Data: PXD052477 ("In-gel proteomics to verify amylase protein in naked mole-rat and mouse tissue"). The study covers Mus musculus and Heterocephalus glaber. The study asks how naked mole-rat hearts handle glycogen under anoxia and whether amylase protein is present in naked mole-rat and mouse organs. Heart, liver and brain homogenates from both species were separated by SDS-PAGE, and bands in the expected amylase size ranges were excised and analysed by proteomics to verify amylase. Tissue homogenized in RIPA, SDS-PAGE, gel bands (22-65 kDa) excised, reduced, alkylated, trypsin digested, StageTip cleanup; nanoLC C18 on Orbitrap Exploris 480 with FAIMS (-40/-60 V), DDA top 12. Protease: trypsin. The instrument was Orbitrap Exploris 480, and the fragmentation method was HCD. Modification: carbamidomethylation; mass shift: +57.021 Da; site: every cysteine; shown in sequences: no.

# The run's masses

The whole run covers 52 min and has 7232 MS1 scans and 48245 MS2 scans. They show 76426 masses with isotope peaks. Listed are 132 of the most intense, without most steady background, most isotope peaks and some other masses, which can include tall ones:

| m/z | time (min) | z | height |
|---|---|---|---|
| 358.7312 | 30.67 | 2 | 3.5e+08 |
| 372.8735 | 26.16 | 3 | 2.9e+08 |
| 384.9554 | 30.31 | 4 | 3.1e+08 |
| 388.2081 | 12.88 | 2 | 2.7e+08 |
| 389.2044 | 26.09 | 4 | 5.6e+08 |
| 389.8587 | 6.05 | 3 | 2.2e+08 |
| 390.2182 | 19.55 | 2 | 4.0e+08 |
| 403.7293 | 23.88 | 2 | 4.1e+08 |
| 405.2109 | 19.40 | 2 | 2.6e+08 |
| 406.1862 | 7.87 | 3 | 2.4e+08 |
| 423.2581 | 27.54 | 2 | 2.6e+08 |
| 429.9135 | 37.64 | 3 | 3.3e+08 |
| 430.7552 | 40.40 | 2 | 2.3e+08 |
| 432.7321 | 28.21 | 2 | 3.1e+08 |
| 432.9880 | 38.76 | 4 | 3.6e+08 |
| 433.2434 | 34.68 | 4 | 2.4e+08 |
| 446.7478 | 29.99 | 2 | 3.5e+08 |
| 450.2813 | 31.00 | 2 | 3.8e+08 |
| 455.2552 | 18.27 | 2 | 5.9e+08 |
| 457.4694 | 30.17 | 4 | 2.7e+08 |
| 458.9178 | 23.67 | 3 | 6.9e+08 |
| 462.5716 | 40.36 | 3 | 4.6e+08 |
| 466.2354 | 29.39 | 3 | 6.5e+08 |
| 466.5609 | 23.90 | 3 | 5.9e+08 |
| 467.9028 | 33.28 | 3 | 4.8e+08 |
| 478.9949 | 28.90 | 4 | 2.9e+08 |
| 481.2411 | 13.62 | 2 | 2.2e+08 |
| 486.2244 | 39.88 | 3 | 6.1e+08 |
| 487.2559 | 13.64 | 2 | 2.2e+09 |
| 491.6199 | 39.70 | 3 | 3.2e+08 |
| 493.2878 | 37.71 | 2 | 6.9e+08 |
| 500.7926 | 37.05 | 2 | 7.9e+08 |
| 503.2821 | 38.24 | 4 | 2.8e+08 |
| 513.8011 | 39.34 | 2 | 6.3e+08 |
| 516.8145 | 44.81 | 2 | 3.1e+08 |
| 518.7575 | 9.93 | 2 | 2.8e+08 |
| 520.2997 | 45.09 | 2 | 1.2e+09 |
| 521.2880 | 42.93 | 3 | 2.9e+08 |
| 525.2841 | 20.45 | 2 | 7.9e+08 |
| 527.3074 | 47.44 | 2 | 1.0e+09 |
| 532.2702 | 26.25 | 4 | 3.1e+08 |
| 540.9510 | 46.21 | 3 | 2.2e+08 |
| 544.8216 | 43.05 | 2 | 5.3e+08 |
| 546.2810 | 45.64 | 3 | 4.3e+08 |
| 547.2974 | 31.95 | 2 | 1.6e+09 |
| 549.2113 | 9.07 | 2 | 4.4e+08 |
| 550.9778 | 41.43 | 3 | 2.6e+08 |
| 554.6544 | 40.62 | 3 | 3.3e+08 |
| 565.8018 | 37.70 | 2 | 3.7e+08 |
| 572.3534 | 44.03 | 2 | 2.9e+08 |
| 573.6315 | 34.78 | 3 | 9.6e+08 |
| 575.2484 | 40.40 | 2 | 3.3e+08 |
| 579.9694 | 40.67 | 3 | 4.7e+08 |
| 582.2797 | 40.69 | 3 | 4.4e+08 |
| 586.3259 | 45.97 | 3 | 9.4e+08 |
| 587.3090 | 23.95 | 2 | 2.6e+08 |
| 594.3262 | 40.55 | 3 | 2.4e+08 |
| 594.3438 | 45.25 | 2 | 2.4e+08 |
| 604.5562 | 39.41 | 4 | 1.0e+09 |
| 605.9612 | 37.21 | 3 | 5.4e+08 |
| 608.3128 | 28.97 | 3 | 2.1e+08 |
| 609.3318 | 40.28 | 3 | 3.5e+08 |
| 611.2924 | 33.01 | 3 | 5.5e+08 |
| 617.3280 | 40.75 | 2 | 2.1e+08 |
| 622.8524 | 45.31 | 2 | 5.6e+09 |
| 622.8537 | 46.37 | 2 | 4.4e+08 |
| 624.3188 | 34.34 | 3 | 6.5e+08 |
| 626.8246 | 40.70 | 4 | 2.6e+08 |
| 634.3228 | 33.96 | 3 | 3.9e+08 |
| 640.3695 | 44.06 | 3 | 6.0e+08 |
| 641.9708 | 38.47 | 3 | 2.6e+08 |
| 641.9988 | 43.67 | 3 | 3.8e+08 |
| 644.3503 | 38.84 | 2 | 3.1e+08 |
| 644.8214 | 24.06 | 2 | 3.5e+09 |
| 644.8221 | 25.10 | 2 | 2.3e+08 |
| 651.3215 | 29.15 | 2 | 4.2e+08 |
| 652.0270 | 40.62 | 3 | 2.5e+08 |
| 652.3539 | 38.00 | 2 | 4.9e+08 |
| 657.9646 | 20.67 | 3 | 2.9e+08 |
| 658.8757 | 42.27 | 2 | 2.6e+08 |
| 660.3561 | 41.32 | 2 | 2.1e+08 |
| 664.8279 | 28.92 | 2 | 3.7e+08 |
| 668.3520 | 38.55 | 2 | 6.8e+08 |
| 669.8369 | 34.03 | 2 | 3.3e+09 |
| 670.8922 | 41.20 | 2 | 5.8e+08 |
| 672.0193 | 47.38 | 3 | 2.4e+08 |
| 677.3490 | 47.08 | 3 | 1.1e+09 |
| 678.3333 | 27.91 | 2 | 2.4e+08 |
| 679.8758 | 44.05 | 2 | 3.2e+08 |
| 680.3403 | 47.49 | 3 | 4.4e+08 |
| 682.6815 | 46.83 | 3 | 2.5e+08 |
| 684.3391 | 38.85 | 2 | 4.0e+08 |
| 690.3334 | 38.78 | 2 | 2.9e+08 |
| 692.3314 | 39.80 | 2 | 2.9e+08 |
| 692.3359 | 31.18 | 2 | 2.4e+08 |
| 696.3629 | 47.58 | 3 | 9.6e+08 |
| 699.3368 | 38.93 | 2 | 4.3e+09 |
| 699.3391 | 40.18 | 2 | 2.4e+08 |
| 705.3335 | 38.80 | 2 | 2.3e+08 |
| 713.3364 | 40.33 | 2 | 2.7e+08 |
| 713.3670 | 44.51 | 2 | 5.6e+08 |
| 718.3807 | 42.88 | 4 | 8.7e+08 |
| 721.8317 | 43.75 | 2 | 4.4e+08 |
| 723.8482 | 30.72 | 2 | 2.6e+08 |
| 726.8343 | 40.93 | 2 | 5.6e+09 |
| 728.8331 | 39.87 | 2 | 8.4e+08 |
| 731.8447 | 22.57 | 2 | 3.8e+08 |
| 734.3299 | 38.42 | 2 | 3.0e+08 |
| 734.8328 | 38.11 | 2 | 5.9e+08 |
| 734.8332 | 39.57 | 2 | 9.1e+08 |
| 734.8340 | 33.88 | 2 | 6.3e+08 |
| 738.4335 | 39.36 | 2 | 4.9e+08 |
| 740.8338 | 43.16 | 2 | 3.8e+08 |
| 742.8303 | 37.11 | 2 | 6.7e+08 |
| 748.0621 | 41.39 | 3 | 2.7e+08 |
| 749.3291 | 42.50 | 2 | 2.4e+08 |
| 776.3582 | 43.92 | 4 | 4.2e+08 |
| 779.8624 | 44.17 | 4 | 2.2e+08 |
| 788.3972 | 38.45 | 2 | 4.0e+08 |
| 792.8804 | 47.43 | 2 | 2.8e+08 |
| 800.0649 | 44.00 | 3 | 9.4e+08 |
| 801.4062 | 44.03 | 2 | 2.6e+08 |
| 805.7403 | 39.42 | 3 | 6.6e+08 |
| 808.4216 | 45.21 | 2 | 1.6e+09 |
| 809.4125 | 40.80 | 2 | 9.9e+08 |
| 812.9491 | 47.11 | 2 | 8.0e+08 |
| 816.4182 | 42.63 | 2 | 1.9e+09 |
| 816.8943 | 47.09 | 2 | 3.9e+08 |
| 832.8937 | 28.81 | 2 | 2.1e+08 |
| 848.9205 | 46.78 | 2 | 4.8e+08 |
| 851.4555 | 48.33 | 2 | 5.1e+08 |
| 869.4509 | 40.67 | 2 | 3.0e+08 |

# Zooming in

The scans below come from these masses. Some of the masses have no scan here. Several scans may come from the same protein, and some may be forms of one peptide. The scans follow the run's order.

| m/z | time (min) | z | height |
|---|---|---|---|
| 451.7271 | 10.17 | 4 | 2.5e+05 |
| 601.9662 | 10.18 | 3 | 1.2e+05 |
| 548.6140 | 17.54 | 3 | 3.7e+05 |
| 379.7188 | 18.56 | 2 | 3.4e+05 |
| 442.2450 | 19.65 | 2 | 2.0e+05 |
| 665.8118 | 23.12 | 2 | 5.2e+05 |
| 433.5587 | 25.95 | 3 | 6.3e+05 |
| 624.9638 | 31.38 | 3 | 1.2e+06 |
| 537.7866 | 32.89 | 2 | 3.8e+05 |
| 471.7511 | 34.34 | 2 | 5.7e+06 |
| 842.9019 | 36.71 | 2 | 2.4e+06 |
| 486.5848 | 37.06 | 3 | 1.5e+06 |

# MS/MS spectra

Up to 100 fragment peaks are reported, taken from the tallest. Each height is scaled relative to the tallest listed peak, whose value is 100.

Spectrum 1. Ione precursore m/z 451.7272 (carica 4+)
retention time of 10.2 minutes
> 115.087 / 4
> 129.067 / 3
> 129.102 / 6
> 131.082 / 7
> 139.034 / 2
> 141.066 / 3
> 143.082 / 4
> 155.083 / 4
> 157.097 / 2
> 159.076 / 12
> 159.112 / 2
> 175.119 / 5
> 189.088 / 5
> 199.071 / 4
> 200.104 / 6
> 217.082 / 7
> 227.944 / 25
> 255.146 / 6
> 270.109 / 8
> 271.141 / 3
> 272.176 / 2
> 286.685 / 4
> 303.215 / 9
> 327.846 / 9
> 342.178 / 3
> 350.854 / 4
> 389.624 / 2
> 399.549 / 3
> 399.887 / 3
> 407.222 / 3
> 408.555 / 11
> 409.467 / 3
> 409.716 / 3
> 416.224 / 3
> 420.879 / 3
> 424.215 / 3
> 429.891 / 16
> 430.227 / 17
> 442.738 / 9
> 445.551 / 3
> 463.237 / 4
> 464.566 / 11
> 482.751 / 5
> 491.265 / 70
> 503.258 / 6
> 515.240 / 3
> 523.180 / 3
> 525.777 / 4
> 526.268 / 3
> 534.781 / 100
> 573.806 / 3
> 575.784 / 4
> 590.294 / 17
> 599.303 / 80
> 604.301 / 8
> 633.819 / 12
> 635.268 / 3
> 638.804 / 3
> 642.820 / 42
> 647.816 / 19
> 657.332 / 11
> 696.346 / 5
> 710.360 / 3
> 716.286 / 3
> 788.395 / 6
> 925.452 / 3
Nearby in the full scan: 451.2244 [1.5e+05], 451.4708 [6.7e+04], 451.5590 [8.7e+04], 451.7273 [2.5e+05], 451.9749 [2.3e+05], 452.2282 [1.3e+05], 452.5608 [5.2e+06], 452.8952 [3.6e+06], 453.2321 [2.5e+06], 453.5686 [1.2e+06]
Annotation:
- 175.12: y1
- 303.22: y2
- 788.40: y8
- 925.45: y9
- 463.24: y9(2+)
- 575.78: y12(2+)
- 604.30: y13(2+)
- 647.82: y14(2+)
- 696.35: y15(2+)
- 464.57: y15(3+)
- 129.07: b2
- 200.10: b3
- 271.14: b4
- 342.18: b5
- 657.33: y6-17
- 638.80: y14-18(2+)
Proposed peptides: {"GAAAAAPSGPGAHGGGAQDKR": 0.99}
From: BTB/POZ domain-containing protein KCTD8 (Kctd8, A0AAX6PEI1, Heterocephalus glaber)

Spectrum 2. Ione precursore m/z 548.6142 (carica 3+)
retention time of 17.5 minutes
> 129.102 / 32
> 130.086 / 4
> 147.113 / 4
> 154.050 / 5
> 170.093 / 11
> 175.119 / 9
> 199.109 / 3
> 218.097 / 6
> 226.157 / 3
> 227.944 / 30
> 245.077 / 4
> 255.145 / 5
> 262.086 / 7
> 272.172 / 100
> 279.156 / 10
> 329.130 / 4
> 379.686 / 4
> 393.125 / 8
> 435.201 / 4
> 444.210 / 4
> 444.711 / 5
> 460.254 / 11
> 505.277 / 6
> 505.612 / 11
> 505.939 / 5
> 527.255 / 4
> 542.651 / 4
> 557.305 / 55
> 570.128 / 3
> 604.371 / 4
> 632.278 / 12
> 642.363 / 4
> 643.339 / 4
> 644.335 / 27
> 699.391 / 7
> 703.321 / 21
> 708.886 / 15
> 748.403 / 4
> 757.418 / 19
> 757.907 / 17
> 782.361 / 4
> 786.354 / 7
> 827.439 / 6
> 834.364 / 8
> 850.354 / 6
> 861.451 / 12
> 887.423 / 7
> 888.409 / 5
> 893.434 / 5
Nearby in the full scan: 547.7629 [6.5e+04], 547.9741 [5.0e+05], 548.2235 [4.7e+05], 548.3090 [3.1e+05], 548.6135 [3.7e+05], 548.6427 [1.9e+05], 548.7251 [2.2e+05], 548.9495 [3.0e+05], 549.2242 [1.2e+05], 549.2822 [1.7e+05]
Annotation:
- 175.12: y1
- 272.17: y2
- 460.25: y4
- 557.31: y5
- 279.16: y5(2+)
- 644.34: y6
- 757.42: y7
- 643.34: b6
- 379.69: b7(2+)
- 887.42: b8
- 444.21: b8(2+)
- 255.15: y2-17
- 435.20: b8-18(2+)
- 199.11: internal-TP
- 245.08: internal-ED
Proposed peptides: {"GKKEAEDELSPSTPR": 0.98}
From: Lon protease homolog, mitochondrial (LONP1, G5C0Q5, Heterocephalus glaber)

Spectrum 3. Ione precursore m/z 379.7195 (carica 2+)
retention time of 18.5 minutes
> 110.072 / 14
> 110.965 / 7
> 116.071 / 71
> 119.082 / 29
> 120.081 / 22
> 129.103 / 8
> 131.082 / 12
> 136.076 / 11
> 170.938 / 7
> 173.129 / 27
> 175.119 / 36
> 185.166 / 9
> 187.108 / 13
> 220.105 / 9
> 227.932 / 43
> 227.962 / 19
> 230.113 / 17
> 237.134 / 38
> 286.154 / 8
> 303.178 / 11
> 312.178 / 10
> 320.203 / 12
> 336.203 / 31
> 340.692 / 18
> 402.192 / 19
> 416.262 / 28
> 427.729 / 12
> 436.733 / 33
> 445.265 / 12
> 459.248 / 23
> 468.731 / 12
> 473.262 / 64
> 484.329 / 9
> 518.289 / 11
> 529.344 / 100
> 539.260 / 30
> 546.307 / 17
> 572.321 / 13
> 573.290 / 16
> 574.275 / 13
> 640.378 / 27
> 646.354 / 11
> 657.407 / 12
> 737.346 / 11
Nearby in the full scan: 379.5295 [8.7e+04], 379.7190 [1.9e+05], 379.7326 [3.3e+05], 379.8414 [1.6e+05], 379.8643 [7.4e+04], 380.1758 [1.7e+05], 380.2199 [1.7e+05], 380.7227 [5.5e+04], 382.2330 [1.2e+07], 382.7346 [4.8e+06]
Annotation:
- 116.07: y1
- 187.11: y2
- 237.13: b2
- 336.20: b3
- 473.26: b4
- 445.27: a4
- 110.07: Imm-H
Proposed peptides: {"VHVHVAP": 0.95}
From: Sulfite oxidase, mitochondrial (SUOX, A0A0P6JCY0, Heterocephalus glaber)

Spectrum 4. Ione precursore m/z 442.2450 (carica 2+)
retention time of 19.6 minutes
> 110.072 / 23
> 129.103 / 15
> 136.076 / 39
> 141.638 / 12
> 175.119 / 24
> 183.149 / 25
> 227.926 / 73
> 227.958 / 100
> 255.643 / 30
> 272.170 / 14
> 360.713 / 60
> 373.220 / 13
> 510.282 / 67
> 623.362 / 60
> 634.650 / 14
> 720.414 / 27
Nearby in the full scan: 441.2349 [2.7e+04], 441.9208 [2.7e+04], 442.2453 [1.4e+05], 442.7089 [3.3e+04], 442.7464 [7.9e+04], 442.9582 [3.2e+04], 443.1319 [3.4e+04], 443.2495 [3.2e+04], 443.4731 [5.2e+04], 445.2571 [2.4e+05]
Annotation:
- 175.12: y1
- 272.17: y2
- 373.22: y3
- 510.28: y4
- 255.64: y4(2+)
- 623.36: y5
- 720.41: y6
- 360.71: y6(2+)
- 110.07: Imm-H
- 136.08: Imm-Y
Proposed peptides: {"YPIHTPR": 0.98}
From: Aggrecan core protein (Acan, Q61282, Mus musculus)

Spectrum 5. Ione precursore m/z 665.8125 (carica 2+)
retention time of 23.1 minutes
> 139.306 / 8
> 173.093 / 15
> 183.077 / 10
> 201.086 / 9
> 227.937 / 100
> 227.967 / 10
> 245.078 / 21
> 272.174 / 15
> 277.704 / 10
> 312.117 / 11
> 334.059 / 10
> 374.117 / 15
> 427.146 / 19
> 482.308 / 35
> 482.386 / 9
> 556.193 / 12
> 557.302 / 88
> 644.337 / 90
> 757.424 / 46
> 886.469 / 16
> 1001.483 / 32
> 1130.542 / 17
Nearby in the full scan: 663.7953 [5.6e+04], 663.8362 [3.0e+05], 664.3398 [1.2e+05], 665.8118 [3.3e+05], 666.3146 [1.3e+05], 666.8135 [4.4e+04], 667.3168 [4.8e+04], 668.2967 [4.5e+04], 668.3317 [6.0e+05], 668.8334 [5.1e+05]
Compared with scan 2, the neutral mass is about 313.21 Da lighter. The peaks in common include scan 2's y2, y5, y6 and y7.
Annotation:
- 272.17: y2
- 557.30: y5
- 644.34: y6
- 757.42: y7
- 886.47: y8
- 1001.48: y9
- 1130.54: y10
- 201.09: b2
- 183.08: b2-18
- 312.12: b3-18
- 427.15: b4-18
- 556.19: b5-18
- 173.09: a2
- 245.08: internal-ED
Proposed peptides: {"EAEDELSPSTPR": 0.99}
From: Lon protease homolog, mitochondrial (LONP1, G5C0Q5, Heterocephalus glaber)

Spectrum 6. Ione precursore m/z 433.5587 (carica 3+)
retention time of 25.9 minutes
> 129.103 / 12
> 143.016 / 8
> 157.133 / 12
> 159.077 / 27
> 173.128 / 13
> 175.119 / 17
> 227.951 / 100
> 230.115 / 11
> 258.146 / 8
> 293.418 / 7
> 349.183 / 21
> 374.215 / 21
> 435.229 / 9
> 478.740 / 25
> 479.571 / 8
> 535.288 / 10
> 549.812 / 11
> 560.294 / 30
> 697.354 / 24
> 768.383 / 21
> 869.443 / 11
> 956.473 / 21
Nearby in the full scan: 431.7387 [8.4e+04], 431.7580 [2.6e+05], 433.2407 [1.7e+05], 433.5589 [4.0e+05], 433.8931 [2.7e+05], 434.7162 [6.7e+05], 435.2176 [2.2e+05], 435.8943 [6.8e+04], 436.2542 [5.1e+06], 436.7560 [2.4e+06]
Annotation:
- 175.12: y1
- 374.22: y4
- 560.29: y5
- 697.35: y6
- 349.18: y6(2+)
- 768.38: y7
- 869.44: y8
- 435.23: y8(2+)
- 956.47: y9
- 478.74: y9(2+)
- 535.29: y10(2+)
- 159.08: b2
- 230.12: b3
Proposed peptides: {"TGAISTAHWAGAR": 0.99}
From: Sulfite oxidase, mitochondrial (SUOX, A0A0P6JCY0, Heterocephalus glaber)

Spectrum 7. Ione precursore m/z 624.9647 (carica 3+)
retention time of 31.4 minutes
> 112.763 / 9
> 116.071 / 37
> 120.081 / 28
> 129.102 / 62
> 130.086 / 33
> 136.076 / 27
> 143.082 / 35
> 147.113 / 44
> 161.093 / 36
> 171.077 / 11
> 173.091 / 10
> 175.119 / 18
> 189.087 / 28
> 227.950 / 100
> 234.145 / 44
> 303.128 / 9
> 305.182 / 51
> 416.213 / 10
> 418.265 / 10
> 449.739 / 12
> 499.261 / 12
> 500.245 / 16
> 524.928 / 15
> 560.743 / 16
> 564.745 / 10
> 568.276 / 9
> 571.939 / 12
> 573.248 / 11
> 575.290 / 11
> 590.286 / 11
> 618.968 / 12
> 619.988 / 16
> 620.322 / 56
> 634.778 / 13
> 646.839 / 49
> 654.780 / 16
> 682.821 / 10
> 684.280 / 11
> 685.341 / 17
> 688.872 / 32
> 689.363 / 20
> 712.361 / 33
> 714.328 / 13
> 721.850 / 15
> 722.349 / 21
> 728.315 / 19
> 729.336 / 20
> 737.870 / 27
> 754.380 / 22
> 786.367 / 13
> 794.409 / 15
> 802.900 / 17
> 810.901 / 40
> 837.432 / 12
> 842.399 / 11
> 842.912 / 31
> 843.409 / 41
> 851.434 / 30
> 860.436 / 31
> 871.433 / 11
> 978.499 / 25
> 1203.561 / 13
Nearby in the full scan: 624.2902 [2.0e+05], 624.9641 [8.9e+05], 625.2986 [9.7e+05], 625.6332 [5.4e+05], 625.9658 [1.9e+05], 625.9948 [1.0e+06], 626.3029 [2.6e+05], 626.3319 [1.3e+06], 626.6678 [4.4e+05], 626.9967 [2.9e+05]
Annotation:
- 147.11: y1
- 234.15: y2
- 305.18: y3
- 418.27: y4
- 843.41: y7
- 646.84: y11(2+)
- 712.36: y12(2+)
- 842.91: y14(2+)
- 189.09: b2
- 303.13: b3
- 573.25: b10(2+)
- 654.78: b11(2+)
- 728.32: b12(2+)
- 129.10: y1-18
- 130.09: y1-17
- 810.90: y14-64(2+)
- 171.08: b2-18
- 161.09: a2
- 618.97: precursor-18(3+)
- 120.08: Imm-F
- 136.08: Imm-Y
Proposed peptides: {"STNM[Oxidation]MGHRVDYFIASK": 0.95}
From: Translocation protein SEC62 (Sec62, Q8BU14, Mus musculus)

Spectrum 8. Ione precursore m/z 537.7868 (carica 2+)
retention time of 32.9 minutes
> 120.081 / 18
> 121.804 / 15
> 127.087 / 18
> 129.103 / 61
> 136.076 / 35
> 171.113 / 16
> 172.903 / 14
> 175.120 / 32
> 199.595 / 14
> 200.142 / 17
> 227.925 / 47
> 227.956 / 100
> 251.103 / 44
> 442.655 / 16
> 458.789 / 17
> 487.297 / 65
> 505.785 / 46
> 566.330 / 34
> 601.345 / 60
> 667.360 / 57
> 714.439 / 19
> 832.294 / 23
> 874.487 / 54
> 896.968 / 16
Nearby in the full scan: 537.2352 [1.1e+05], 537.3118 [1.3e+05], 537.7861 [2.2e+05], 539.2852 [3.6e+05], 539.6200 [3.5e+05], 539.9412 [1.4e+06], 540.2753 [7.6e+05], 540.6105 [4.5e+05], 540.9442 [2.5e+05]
Annotation: no assignments
Proposed peptides: unknown

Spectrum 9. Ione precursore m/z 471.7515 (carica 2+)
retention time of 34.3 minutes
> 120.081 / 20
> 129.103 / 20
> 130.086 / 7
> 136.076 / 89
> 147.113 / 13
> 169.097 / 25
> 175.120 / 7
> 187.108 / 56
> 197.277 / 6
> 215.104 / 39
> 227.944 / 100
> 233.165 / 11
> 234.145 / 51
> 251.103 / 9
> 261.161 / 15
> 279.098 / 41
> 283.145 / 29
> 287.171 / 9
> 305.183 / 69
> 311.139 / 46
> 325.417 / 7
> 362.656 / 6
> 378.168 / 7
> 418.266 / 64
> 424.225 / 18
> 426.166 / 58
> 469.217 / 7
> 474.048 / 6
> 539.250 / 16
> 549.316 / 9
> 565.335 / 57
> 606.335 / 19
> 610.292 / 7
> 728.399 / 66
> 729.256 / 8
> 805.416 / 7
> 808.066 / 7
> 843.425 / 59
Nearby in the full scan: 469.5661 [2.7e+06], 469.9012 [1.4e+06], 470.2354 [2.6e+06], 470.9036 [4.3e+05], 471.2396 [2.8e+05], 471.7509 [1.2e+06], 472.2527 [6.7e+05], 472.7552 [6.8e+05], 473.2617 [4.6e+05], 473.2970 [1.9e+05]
Relative to scan 7, the neutral mass is about 930.38 Da lighter. Shared peaks include that scan's y1, y2, y3, y4 and y7.
Annotation:
- 147.11: y1
- 234.15: y2
- 305.18: y3
- 418.27: y4
- 565.34: y5
- 728.40: y6
- 843.43: y7
- 215.10: b2
- 378.17: b3
- 129.10: y1-18
- 130.09: y1-17
- 287.17: y3-18
- 187.11: a2
- 233.17: internal-FI-28
- 251.10: internal-DY-28
- 261.16: internal-FI
- 279.10: internal-DY
- 283.15: internal-YF-28
- 311.14: internal-YF
- 424.23: internal-YFI
- 426.17: internal-DYF
- 539.25: internal-DYFI
- 120.08: Imm-F
- 136.08: Imm-Y
Proposed peptides: {"VDYFIASK": 0.99}
From: Translocation protein SEC62 (Sec62, Q8BU14, Mus musculus)

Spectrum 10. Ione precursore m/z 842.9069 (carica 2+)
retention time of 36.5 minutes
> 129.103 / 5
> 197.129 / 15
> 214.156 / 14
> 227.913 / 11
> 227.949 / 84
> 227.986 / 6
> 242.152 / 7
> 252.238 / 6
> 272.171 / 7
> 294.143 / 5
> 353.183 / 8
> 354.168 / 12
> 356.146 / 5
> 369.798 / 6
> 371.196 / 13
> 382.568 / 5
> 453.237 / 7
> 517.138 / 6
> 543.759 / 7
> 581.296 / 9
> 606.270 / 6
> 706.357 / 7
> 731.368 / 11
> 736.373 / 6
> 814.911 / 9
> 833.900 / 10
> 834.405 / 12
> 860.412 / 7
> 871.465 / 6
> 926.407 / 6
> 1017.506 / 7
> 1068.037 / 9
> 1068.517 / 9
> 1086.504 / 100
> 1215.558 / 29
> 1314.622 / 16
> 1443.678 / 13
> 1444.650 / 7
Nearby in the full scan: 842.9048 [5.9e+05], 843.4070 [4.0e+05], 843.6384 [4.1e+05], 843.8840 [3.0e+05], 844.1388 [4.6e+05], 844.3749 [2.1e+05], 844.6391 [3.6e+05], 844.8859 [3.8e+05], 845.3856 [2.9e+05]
Annotation:
- 731.37: y6
- 860.41: y7
- 1086.50: y9
- 543.76: y9(2+)
- 1215.56: y10
- 1314.62: y11
- 1443.68: y12
- 242.15: b2
- 371.20: b3
- 1068.52: y9-18
- 353.18: b3-18
- 354.17: b3-17
- 453.24: b4-17
- 581.30: b5-18
- 214.16: a2
- 833.90: precursor-18(2+)
- 834.41: precursor-17(2+)
- 356.15: internal-EPE
Proposed peptides: {"QLEVEPEEAELENR": 0.90}
From: Lon protease homolog, mitochondrial (LONP1, G5C0Q5, Heterocephalus glaber)

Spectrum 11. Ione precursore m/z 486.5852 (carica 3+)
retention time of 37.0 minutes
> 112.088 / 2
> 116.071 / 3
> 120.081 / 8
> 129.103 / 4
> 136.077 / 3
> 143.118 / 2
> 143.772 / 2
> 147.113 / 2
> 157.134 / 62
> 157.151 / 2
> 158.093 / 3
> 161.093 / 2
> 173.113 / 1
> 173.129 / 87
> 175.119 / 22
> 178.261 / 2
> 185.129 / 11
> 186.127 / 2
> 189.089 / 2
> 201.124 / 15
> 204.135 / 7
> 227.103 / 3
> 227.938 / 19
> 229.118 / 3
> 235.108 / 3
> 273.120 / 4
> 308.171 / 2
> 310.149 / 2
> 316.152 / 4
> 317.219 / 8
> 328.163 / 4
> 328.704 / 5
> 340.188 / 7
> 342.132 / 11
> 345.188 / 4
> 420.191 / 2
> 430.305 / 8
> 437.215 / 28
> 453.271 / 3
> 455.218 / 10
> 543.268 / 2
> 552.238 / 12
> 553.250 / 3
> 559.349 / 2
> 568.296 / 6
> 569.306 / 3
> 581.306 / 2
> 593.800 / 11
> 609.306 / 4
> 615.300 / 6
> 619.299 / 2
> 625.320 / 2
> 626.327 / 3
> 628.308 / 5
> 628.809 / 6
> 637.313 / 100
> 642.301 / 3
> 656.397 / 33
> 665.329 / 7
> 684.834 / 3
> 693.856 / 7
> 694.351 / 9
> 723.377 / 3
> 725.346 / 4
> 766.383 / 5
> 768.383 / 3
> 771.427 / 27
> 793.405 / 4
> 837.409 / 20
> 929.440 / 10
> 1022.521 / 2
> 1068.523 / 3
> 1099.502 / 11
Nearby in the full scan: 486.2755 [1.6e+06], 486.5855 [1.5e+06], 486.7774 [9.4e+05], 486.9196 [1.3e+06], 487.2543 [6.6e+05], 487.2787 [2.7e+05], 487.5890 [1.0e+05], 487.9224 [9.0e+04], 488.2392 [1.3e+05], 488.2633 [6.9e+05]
Annotation:
- 175.12: y1
- 437.22: y3
- 552.24: y4
- 665.33: y5
- 766.38: y6
- 929.44: y7
- 543.27: y8(2+)
- 593.80: y9(2+)
- 637.31: y10(2+)
- 693.86: y11(2+)
- 185.13: b2
- 158.09: y1-17
- 273.12: y2-17
- 420.19: y3-17
- 1068.52: y8-17
- 628.31: y10-18(2+)
- 628.81: y10-17(2+)
- 157.13: a2
- 161.09: internal-ST-28
- 189.09: internal-ST
- 229.12: internal-LD
- 345.19: internal-STR
- 112.09: Imm-R-17
- 120.08: Imm-F
- 136.08: Imm-Y
Proposed peptides: {"AISTRYTLDFDR": 0.99}
From: Aggrecan core protein (Acan, Q61282, Mus musculus)
Likely interfering peptide: SIDPELLGK [z=2] - y1 147.11, b2 201.12, y2 204.14, b3 316.15, y3 317.22, y4 430.31, y5 559.35, y6 656.40, y7 771.43

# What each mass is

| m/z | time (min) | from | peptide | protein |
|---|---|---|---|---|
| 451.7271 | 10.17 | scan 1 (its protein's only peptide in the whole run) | GAAAAAPSGPGAHGGGAQDKR | Kctd8 (rests on one peptide) |
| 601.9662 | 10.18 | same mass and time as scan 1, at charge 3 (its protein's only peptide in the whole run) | GAAAAAPSGPGAHGGGAQDKR | Kctd8 (rests on one peptide) |
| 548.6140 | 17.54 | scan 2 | GKKEAEDELSPSTPR | LONP1 |
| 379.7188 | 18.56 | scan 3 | VHVHVAP | SUOX |
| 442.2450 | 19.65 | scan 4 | YPIHTPR | Acan |
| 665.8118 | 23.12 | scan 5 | EAEDELSPSTPR | LONP1 |
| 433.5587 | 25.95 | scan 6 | TGAISTAHWAGAR | SUOX |
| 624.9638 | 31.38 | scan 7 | STNM[Oxidation]MGHRVDYFIASK | Sec62 |
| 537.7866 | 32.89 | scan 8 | not assigned | - |
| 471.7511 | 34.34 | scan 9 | VDYFIASK | Sec62 |
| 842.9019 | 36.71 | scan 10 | QLEVEPEEAELENR | LONP1 |
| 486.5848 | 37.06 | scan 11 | AISTRYTLDFDR | Acan |

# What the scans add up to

- Scans 2, 5 and 10: 3 peptides of Lon protease homolog, mitochondrial (LONP1, G5C0Q5, Heterocephalus glaber). These scans cover residues 105-118 and 128-142 of its 895 residues.
- Scans 3 and 6: 2 peptides of Sulfite oxidase, mitochondrial (SUOX, A0A0P6JCY0, Heterocephalus glaber). These scans cover residues 285-297 and 539-545 of its 545 residues.
- Scans 4 and 11: 2 peptides of Aggrecan core protein (Acan, Q61282, Mus musculus). These scans cover residues 159-170 and 211-217 of its 2132 residues.
- Scans 7 and 9: 2 peptides of Translocation protein SEC62 (Sec62, Q8BU14, Mus musculus). These scans cover residues 36-51 of its 398 residues.